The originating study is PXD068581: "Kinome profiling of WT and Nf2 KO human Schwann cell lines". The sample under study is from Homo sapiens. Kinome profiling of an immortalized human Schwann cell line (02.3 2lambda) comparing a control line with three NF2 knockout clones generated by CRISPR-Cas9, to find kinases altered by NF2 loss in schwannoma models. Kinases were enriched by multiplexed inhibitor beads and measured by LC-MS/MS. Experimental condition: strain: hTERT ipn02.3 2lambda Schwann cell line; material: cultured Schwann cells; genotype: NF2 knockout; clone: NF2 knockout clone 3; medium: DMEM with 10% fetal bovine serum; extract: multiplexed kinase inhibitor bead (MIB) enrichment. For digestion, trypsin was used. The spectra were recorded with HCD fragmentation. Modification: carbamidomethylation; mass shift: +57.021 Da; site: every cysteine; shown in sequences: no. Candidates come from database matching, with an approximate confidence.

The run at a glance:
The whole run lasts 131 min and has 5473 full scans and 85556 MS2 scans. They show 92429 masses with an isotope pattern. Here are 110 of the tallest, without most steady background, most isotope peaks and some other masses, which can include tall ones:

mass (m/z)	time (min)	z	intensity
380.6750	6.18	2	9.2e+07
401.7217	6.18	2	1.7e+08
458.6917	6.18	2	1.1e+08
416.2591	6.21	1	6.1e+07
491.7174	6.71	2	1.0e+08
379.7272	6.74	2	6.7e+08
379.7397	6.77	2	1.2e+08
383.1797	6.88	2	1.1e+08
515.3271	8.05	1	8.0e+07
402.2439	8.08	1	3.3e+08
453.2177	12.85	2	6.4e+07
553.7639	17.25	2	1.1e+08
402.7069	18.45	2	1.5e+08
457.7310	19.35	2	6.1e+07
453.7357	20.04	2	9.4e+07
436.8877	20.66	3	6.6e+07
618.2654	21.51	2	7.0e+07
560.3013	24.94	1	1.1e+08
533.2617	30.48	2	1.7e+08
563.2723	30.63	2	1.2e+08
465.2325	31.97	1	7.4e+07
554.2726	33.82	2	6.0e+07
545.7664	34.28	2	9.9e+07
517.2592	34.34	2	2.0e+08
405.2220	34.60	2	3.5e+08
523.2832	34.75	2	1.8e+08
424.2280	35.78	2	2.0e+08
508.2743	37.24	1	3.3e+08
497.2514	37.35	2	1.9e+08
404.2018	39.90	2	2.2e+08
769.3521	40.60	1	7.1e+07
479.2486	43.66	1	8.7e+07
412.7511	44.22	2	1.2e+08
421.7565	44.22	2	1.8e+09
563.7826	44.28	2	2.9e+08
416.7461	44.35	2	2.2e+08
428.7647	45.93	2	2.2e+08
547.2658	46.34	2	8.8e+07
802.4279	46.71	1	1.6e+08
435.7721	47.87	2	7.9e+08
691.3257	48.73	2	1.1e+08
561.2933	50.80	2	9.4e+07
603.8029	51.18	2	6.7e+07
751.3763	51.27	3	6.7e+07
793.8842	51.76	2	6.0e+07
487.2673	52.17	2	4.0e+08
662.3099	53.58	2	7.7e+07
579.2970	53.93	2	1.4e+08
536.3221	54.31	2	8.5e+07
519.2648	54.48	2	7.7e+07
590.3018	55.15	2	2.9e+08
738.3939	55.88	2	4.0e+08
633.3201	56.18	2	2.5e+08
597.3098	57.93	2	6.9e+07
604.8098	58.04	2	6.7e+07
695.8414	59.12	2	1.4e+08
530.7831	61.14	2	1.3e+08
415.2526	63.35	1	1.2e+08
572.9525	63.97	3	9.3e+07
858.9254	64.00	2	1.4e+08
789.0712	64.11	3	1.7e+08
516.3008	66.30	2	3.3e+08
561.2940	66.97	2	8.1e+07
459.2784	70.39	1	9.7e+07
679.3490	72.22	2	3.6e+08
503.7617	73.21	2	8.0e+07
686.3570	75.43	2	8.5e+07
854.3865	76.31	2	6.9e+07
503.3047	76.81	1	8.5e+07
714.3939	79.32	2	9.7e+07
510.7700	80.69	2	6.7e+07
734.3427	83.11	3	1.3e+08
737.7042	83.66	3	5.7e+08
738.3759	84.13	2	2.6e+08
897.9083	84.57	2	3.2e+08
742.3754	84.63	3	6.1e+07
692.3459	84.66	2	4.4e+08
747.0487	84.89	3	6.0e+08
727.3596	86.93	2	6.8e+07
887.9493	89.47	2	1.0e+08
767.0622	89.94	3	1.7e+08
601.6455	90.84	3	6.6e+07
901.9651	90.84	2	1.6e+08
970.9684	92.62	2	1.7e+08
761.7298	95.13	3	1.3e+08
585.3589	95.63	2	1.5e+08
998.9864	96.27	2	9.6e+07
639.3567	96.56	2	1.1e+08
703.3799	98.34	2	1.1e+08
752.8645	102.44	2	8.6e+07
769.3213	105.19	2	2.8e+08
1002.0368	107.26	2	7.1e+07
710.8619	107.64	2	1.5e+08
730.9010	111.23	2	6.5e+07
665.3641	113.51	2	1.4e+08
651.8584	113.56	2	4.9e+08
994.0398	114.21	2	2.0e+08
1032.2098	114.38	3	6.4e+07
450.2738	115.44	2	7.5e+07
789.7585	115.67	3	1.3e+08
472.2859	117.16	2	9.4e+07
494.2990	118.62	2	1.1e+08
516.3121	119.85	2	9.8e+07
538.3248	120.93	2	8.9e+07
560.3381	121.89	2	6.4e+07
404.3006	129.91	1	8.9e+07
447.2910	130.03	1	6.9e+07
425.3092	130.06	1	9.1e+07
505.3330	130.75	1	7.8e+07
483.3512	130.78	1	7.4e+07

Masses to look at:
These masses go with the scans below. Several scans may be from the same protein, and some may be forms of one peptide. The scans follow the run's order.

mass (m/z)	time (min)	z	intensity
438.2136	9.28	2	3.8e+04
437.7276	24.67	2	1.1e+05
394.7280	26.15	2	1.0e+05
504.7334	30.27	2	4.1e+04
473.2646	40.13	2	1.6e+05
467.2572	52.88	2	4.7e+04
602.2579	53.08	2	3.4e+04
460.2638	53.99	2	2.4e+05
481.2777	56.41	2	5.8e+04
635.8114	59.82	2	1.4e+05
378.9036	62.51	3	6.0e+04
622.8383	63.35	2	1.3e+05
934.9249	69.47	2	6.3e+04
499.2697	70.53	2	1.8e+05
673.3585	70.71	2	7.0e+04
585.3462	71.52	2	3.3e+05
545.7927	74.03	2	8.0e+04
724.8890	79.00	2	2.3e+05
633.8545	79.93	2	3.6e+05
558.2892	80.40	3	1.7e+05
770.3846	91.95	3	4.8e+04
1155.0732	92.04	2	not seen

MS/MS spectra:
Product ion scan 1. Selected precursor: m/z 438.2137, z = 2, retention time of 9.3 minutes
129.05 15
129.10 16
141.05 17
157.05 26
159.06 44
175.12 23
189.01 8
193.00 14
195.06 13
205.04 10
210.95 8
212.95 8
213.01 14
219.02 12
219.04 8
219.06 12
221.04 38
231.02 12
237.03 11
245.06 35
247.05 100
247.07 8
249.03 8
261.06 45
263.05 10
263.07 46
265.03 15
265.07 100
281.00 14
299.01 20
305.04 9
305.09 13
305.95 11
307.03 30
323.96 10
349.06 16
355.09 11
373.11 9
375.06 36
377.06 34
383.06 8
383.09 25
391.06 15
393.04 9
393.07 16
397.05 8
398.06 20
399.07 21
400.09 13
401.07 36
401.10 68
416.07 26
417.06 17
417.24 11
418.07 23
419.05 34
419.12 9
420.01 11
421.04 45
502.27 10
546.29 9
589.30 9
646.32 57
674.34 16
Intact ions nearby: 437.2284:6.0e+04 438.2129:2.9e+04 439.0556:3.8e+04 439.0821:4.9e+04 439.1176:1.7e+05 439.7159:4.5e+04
Annotated peaks:
175.12	y1
674.34	y5
417.24	y3
546.29	y4
Likeliest peptide: SNQELER, 90%

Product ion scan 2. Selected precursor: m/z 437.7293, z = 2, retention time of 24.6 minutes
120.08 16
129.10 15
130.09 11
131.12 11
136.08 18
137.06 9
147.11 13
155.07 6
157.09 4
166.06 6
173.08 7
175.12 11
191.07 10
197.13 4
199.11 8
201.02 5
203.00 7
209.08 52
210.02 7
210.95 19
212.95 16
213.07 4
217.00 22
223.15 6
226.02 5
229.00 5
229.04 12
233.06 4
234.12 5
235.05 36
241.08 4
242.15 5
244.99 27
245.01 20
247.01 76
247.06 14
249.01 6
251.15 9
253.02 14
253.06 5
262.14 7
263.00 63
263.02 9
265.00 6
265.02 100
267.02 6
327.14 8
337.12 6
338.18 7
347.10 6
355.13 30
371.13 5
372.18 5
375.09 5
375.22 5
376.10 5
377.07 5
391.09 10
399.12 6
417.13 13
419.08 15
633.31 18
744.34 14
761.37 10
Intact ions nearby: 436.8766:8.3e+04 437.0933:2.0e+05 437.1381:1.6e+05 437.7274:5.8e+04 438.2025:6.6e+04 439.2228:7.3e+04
Annotated peaks:
633.31	y5
129.10	y1-H2O
744.34	y6-NH3
147.11	y1
130.09	y1-NH3
761.37	y6
262.14	y2
375.22	y3
242.15	b2
372.18	y6-H2O²⁺
Likeliest peptide: LQEELDK, 90%

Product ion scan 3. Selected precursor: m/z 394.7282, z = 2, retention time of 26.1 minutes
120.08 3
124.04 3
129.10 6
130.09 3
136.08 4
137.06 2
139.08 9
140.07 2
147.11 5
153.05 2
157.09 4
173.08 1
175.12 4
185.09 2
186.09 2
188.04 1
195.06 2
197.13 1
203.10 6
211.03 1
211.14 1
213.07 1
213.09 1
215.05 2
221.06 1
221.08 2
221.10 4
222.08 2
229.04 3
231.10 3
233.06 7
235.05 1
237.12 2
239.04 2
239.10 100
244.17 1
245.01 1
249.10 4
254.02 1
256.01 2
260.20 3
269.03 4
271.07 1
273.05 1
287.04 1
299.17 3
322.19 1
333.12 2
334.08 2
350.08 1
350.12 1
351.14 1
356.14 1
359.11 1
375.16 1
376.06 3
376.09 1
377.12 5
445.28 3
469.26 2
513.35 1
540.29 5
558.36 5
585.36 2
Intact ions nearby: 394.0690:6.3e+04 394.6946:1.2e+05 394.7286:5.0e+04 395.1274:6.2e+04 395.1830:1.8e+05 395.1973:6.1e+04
Annotated peaks:
203.10	a2
129.10	y1-H2O
558.36	y5
147.11	y1
231.10	b2
445.28	y4
260.20	y2
130.09	y1-NH3
213.09	b2-H2O
Likeliest peptide: TEIGQIK, 90%

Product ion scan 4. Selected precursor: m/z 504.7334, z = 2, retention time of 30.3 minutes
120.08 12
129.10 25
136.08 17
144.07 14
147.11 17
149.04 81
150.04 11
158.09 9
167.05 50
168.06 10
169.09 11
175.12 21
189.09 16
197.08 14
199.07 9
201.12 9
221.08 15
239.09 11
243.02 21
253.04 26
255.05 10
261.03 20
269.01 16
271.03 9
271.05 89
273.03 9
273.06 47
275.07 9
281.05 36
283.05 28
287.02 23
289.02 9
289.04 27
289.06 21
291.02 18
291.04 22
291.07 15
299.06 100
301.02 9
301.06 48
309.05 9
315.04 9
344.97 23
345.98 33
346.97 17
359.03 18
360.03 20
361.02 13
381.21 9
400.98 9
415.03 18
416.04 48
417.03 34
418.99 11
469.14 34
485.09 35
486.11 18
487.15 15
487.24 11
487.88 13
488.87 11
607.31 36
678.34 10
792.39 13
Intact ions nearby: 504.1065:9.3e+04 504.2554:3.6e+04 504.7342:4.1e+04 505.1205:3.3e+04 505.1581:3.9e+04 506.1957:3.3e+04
Annotated peaks:
607.31	y5
129.10	y1-H2O
147.11	y1
189.09	a2
792.39	y7
120.08	imm. F
678.34	y6
199.07	b2-H2O
381.21	y3
Likeliest peptide: DTNAPESFK, 90%

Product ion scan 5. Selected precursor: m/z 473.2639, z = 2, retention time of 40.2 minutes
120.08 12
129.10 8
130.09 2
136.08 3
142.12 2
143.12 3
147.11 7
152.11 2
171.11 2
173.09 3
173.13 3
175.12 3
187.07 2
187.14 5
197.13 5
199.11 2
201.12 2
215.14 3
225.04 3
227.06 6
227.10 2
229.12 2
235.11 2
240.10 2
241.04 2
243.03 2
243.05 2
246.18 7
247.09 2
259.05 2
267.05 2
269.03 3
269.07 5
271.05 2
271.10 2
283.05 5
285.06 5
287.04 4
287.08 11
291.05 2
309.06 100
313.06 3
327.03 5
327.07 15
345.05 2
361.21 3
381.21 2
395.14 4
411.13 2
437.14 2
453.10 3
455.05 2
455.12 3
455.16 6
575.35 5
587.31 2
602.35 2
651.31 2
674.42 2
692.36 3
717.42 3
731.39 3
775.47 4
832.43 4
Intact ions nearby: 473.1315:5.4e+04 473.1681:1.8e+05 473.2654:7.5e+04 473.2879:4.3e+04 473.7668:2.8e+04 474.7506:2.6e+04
Annotated peaks:
129.10	y1-H2O
147.11	y1
246.18	y2
187.14	a2
197.13	b2-H2O
832.43	y7
731.39	y6
215.14	b2
361.21	y3
130.09	y1-NH3
602.35	y5
Likeliest peptide: LTEQLDVK, 90%

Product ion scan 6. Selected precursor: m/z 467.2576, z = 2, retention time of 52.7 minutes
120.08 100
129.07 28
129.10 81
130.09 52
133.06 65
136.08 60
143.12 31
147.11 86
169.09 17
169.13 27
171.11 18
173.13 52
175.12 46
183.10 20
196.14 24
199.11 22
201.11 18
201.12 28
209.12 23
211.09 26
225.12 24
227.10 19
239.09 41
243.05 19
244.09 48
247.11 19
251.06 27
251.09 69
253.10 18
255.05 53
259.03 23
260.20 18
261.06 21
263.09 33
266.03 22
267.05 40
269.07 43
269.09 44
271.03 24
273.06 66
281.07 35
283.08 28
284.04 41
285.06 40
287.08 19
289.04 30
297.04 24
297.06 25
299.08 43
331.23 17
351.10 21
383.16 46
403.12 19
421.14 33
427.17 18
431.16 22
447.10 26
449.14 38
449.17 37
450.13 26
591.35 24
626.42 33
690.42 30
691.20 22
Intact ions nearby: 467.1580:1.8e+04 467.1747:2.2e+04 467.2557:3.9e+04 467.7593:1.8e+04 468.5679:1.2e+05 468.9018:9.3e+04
Annotated peaks:
147.11	y1
129.10	y1-H2O
130.09	y1-NH3
244.09	b2
626.42	y6-CH4SO
690.42	y6
591.35	y5
260.20	y2
331.23	y3
Likeliest peptide: DQVM(ox)LALK, 90%

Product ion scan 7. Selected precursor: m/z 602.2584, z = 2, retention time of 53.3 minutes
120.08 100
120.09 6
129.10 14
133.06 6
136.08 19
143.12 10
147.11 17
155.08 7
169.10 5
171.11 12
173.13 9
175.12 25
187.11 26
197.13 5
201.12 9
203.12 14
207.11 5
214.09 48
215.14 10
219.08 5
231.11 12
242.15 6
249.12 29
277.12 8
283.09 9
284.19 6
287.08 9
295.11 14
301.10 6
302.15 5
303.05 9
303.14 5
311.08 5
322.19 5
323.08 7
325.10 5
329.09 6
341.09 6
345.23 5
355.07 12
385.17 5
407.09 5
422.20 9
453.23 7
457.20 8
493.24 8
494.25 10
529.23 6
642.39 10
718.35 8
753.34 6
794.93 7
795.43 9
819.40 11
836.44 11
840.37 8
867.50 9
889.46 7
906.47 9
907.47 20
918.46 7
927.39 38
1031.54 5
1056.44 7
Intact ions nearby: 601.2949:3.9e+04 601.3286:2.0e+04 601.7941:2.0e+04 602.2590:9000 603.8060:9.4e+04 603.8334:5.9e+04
Annotated peaks:
120.08	imm. F
927.39	y8
249.12	a2
175.12	y1
277.12	b2
840.37	y7
1056.44	y9
453.23	y3
753.34	y6
322.19	y2
Likeliest peptide: FESSGQDMFR, 99%

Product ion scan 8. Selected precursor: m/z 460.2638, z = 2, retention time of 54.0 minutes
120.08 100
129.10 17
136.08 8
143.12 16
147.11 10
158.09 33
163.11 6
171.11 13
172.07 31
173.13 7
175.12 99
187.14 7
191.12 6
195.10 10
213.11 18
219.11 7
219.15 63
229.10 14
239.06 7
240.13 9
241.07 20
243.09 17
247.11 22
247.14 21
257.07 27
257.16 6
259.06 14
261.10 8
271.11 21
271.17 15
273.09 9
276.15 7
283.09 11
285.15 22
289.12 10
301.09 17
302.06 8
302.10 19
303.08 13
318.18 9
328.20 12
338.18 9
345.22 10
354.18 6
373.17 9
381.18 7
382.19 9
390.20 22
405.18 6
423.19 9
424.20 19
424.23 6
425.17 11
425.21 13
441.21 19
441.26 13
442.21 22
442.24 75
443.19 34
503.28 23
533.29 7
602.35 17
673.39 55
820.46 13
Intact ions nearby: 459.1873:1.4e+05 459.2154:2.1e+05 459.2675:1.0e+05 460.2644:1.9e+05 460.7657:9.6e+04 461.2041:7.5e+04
Annotated peaks:
120.08	imm. F
219.15	a2
673.39	y6
503.28	y4
390.20	y3
247.14	b2
129.10	y1-H2O
602.35	y5
820.46	y7
147.11	y1
373.17	y3-NH3
318.18	b3
276.15	y2
Likeliest peptide: VFAVLNEK, 99%

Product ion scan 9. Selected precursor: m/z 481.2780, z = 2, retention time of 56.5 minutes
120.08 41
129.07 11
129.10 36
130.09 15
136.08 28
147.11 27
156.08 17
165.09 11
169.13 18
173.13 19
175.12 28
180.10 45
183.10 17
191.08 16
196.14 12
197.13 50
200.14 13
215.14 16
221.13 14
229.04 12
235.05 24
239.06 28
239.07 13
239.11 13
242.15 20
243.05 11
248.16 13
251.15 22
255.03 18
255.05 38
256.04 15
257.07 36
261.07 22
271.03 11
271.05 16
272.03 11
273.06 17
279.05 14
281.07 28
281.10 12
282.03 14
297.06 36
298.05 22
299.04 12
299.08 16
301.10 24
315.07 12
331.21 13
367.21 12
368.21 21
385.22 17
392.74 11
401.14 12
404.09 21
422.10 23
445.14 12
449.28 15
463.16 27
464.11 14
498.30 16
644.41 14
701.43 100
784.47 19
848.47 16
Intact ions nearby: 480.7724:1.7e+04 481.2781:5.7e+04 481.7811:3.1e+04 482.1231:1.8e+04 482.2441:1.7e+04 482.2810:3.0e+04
Annotated peaks:
701.43	y7
197.13	b2-CH4SO
175.12	y1
784.47	y8-CH4SO
848.47	y8
449.28	precursor-CH4SO²⁺
644.41	y6
331.21	y3
Likeliest peptide: LM(ox)GSILGVR, 90%

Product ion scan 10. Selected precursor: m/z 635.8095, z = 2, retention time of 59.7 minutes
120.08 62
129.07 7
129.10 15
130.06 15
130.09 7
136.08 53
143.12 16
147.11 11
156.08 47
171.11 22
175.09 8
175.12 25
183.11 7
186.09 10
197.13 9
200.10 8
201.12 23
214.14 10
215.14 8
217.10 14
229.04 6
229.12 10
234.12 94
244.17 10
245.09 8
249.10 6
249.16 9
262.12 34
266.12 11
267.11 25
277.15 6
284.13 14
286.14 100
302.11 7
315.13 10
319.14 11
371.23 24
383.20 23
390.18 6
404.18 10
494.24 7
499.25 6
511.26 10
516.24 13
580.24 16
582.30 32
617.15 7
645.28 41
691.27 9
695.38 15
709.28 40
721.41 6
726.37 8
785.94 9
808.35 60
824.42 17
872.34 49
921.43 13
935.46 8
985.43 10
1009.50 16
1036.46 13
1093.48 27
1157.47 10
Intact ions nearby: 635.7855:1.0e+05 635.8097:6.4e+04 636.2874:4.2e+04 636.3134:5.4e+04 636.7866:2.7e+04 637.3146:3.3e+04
Annotated peaks:
234.12	a2
120.08	imm. F
156.08	y1
262.12	b2
582.30	y5
267.11	y2-NH3
383.20	y3
824.42	y7
1009.50	y9
695.38	y6
284.13	y2
266.12	y2-H2O
319.14	b3
511.26	y4
315.13	int(GQE)
935.46	y8-NH3
245.09	b2-NH3
494.24	y4-NH3
302.11	b3-NH3
Likeliest peptide: NFGQELAQVQH, 99%

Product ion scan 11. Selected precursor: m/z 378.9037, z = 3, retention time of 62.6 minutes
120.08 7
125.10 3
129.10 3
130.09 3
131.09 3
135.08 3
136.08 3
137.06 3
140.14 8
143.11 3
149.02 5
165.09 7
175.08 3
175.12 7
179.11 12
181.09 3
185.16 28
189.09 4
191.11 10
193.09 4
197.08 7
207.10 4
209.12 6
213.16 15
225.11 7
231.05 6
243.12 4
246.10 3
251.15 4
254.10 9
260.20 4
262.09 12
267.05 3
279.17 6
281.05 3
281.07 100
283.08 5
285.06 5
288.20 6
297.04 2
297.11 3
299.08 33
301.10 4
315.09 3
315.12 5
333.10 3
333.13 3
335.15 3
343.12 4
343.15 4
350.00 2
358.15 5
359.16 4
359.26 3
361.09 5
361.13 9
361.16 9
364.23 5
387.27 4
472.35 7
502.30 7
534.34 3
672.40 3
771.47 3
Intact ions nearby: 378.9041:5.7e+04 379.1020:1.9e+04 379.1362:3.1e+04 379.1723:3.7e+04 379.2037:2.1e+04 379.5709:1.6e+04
Annotated peaks:
502.30	y4
175.12	y1
288.20	y2
364.23	b3
387.27	y3
672.40	y6
771.47	y7
534.34	b5
Likeliest peptide: ILHVAVDVIR, 90%

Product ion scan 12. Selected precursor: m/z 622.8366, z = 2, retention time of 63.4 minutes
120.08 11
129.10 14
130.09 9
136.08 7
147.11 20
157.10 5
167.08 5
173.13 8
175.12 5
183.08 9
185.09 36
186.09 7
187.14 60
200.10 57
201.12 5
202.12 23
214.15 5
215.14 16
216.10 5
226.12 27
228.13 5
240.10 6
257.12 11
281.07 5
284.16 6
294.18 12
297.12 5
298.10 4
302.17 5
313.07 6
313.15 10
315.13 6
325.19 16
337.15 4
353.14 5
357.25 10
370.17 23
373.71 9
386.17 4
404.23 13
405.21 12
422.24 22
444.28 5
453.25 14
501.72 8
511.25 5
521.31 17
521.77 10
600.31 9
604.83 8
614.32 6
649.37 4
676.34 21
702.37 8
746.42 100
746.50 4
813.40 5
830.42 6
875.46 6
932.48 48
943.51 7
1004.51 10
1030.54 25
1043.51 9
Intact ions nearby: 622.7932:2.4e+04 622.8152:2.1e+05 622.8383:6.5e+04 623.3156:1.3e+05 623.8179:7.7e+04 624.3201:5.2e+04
Annotated peaks:
187.14	a2
1030.54	y9
147.11	y1
215.14	b2
129.10	y1-H2O
357.25	y3
130.09	y1-NH3
702.37	y6
943.51	y8
284.16	b3-H2O
830.42	y7
614.32	precursor-NH3²⁺
444.28	y4
813.40	y7-NH3
302.17	b3
Likeliest peptide: TISLQEESPLK, 99%

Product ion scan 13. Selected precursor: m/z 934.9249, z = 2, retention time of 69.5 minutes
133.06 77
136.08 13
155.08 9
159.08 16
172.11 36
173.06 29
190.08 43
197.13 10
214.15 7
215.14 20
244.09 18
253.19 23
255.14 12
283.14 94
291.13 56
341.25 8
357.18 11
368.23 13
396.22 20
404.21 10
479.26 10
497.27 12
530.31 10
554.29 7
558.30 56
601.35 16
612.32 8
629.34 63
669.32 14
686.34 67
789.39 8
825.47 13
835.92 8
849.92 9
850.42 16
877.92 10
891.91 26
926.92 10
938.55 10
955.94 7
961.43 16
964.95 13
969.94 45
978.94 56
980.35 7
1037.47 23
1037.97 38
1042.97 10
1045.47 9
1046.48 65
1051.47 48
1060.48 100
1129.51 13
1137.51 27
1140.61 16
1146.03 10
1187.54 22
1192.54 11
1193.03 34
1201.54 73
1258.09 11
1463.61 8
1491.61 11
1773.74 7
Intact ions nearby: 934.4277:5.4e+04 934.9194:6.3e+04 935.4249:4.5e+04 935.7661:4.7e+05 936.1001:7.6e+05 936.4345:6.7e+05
Annotated peaks:
244.09	b2
357.18	b3
877.92	y15²⁺
Likeliest peptide: NELMQSLNQDSNSNFK, 60%

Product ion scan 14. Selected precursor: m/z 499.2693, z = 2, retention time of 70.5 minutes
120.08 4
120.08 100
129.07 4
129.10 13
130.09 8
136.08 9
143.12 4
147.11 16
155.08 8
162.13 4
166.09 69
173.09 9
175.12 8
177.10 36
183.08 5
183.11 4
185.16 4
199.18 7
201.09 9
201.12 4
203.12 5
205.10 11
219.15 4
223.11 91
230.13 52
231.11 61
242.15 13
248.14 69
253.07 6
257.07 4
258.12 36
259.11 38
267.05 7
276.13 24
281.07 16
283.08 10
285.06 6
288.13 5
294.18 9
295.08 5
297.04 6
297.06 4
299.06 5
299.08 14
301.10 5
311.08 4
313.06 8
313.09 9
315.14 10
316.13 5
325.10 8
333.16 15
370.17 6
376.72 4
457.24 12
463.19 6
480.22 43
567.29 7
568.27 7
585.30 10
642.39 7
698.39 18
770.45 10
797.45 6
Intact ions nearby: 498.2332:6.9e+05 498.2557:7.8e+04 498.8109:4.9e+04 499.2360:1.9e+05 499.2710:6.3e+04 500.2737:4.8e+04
Annotated peaks:
120.08	imm. F
698.39	y5
147.11	y1
129.10	y1-H2O
457.24	y3
585.30	y4
294.18	y2
173.09	a2
201.09	b2
136.08	imm. Y
130.09	y1-NH3
568.27	y4-NH3
567.29	y4-H2O
797.45	y6
183.08	b2-H2O
Likeliest peptide: EAVLQYFK, 99%

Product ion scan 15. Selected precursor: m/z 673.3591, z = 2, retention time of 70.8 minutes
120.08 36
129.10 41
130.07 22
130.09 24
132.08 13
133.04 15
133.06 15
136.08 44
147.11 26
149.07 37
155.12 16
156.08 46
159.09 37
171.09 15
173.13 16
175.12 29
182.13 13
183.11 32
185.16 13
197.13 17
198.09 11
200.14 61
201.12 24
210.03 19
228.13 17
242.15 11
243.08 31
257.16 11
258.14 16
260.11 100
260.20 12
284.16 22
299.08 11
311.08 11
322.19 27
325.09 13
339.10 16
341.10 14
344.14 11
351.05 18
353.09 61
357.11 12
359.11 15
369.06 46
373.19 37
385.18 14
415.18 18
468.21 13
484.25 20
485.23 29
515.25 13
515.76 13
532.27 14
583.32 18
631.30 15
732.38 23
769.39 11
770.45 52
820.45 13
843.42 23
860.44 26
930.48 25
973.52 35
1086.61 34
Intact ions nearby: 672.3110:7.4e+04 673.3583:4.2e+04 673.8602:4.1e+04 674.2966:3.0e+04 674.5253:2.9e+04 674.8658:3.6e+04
Annotated peaks:
260.11	b2
129.10	y1-H2O
373.19	b3
973.52	y8
1086.61	y9
243.08	b2-NH3
860.44	y7
147.11	y1
130.09	y1-NH3
732.38	y6
843.42	y7-NH3
258.14	y2-NH3
532.27	y4
515.25	y4-NH3
257.16	y2-H2O
Likeliest peptide: MQLLQSLQEQK, 99%

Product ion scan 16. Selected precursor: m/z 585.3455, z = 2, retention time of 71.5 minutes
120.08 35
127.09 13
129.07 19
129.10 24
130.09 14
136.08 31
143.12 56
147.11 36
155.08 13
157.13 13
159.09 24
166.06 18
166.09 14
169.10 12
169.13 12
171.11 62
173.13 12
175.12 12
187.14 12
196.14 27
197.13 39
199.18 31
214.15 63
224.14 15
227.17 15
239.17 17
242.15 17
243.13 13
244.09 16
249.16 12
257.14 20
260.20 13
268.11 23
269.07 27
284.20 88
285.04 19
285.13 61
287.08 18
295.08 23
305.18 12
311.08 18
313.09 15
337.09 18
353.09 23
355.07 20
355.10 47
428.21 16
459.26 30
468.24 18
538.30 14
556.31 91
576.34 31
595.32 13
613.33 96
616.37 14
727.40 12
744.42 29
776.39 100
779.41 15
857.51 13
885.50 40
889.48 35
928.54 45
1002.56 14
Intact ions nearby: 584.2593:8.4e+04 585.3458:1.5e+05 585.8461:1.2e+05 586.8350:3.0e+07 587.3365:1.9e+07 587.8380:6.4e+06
Annotated peaks:
214.15	a2
928.54	y8
147.11	y1
576.34	precursor-H2O²⁺
744.42	y6
129.10	y1-H2O
242.15	b2
779.41	b7-H2O
224.14	b2-H2O
130.09	y1-NH3
616.37	y5
260.20	y2
857.51	y7
727.40	y6-NH3
Likeliest peptide: QIALQDQLLK, 99%

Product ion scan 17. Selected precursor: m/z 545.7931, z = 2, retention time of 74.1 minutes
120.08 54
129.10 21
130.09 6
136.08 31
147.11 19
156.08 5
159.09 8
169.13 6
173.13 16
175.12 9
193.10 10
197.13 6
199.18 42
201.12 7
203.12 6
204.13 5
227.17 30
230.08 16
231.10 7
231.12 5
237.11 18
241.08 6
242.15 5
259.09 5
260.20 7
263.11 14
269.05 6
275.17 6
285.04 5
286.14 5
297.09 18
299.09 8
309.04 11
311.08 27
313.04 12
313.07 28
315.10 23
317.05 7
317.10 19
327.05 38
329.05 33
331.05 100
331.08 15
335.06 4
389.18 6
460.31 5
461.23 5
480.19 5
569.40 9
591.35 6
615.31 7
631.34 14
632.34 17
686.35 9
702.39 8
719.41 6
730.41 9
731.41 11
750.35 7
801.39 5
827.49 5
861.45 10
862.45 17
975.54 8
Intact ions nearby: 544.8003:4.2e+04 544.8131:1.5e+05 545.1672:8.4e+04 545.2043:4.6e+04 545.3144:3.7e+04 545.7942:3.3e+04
Annotated peaks:
129.10	y1-H2O
147.11	y1
702.39	y6-NH3
231.10	a2
260.20	y2
591.35	y5
241.08	b2-H2O
130.09	y1-NH3
719.41	y6
460.31	y4
259.09	b2
Likeliest peptide: EELQMSLLK, 90%

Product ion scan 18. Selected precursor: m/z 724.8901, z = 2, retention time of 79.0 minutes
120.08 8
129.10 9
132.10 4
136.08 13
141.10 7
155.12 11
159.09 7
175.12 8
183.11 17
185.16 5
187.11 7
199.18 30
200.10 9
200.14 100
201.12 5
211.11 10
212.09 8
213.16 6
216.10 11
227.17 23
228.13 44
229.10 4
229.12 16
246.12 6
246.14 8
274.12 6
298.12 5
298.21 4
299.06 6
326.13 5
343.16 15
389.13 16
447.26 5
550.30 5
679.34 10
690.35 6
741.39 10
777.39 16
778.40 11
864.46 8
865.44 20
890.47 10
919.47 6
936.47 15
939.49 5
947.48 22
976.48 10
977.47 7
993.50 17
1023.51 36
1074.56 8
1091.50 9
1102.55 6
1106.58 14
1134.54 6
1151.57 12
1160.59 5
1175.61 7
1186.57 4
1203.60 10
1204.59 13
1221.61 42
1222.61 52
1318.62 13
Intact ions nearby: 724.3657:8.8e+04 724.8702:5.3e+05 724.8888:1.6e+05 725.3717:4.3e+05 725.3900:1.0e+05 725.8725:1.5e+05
Annotated peaks:
1222.61	y11
1023.51	y9
199.18	a2
227.17	b2
865.44	y7
936.47	y8
1204.59	y11-H2O
1151.57	y10
778.40	y6
679.34	y5
175.12	y1
120.08	imm. F
1134.54	y10-NH3
550.30	y4
298.21	b3
Likeliest peptide: ILAQSASVEEVFR, 99%

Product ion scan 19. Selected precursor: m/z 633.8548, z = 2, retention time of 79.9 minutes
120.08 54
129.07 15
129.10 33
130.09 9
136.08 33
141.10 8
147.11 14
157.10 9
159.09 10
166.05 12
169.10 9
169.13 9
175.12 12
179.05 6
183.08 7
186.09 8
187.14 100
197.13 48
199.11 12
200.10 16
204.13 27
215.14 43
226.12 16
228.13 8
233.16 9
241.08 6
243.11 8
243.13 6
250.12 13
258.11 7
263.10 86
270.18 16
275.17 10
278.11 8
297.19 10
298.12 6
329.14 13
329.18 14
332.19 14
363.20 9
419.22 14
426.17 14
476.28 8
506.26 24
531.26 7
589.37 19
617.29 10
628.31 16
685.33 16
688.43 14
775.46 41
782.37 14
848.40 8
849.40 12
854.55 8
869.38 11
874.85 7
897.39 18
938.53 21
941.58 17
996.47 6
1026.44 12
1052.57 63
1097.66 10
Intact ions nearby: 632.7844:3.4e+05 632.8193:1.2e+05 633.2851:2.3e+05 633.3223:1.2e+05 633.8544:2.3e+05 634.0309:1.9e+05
Annotated peaks:
187.14	a2
1052.57	y9
197.13	b2-H2O
215.14	b2
775.46	y7
136.08	imm. Y
938.53	y8
589.37	y5
688.43	y6
329.18	b3
175.12	y1
363.20	y3
476.28	y4
Likeliest peptide: TINYSVILSTR, 99%

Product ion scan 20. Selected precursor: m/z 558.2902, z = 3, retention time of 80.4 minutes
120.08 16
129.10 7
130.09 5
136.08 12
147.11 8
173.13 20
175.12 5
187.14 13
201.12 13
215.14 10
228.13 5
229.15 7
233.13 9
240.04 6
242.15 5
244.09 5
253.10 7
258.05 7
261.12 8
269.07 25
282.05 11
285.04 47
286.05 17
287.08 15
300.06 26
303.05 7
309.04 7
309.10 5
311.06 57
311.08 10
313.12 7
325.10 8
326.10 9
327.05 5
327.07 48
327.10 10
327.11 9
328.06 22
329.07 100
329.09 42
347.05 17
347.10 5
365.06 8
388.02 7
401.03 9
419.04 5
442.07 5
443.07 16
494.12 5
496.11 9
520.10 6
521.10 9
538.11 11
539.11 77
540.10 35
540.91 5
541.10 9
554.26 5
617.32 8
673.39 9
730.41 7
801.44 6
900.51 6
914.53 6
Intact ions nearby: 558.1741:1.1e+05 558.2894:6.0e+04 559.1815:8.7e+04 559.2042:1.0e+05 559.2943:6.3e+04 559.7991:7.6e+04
Annotated peaks:
617.32	y5
147.11	y1
730.41	y6
129.10	y1-H2O
554.26	b5-H2O
130.09	y1-NH3
Likeliest peptide: QNLSELEQLNENLK isolated at M+1, 50%

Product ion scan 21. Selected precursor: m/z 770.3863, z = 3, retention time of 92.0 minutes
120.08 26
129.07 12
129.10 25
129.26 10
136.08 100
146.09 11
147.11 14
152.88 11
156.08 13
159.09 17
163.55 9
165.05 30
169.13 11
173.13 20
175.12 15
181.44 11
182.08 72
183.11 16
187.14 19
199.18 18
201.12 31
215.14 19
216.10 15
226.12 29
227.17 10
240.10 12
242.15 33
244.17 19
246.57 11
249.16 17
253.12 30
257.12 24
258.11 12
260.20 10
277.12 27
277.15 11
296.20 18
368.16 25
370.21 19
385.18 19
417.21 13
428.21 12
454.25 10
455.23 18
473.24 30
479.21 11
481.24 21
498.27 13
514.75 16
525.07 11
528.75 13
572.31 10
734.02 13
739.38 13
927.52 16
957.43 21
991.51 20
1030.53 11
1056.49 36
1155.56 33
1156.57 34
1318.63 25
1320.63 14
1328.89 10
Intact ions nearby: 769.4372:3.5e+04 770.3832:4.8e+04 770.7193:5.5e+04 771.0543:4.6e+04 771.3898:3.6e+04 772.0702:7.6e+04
Annotated peaks:
136.08	imm. Y
182.08	y1
1056.49	b10
1156.57	b11 13C
1155.56	b11
201.12	b2
253.12	y2
1318.63	b12
957.43	b9
173.13	a2
991.51	y8
370.21	int(LQQ)
385.18	int(QQQ)
183.11	b2-H2O
498.27	int(LQQQ)
528.75	b10²⁺
479.21	b9²⁺
Likeliest peptide: ISSTSHTQDVVYLQQQLQAY, 90%

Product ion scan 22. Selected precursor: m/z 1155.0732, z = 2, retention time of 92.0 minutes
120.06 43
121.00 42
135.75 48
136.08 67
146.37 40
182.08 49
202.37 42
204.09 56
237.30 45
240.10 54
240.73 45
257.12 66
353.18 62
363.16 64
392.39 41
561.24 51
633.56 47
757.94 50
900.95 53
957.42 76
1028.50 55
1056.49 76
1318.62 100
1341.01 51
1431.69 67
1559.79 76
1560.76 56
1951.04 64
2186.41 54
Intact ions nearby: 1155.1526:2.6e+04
The same neutral mass as scan 21, in a different charge state and at about the same time. Shared peaks include that scan's b9, b10, b12 and y1.
Annotated peaks:
1318.62	b12
957.42	b9
1056.49	b10
136.08	imm. Y
1431.69	b13
363.16	y3-H2O
1028.50	a10
182.08	y1
Likeliest peptide: ISSTSHTQDVVYLQQQLQAY, 90%

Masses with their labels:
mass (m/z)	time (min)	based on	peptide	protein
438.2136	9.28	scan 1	SNQELER	TRIP11
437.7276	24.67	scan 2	LQEELDK	TRIP11 (or a close relative)
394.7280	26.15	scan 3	TEIGQIK	TRIM59 (or a close relative)
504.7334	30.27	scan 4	DTNAPESFK	TRIP11
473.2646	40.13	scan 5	LTEQLDVK	TRIP11
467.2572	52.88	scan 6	DQVM(ox)LALK	TRIP11
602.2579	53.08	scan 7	FESSGQDMFR	TRIP11
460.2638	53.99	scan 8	VFAVLNEK	TRIP11
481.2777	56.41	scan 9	LM(ox)GSILGVR	TRIP11
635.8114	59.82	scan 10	NFGQELAQVQH	TRIP11
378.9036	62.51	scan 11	ILHVAVDVIR	PTGS1
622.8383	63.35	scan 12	TISLQEESPLK	TRIM59 (or a close relative)
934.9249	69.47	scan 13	NELMQSLNQDSNSNFK (uncertain)	TRIP11, if the peptide is right
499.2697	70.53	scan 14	EAVLQYFK	TRIM59 (or a close relative)
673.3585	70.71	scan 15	MQLLQSLQEQK	TRIP11
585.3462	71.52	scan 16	QIALQDQLLK	TRIP11
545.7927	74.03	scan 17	EELQMSLLK	TRIP11
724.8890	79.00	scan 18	ILAQSASVEEVFR	TRIP11
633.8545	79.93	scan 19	TINYSVILSTR	EPDR1
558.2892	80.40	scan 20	QNLSELEQLNENLK isolated at M+1 (uncertain)	TRIP11, if the peptide is right
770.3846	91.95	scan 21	ISSTSHTQDVVYLQQQLQAY	TRIP11
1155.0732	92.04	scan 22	ISSTSHTQDVVYLQQQLQAY	TRIP11

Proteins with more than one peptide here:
- Scans 1, 2, 4, 5, 6, 7, 8, 9, 10, 15, 16, 17, 18, 21 and 22: 14 peptides of Thyroid receptor-interacting protein 11 (TRIP11, Q15643). These scans cover residues 114-123, 377-389, 439-447, 827-833, 927-937, 1075-1094, 1101-1108, 1147-1156, 1283-1293, 1547-1554, 1577-1583, 1736-1743, 1805-1813 and 1898-1906 of its 1979 residues. 1 of the peptides could also come from a close relative. Scans 13 and 20 may belong here too.
- Scans 3, 12 and 14: 3 peptides of Tripartite motif-containing protein 59 (TRIM59, Q8IWR1). These scans cover residues 183-190, 239-249 and 292-298 of its 403 residues. Each could also come from a close relative.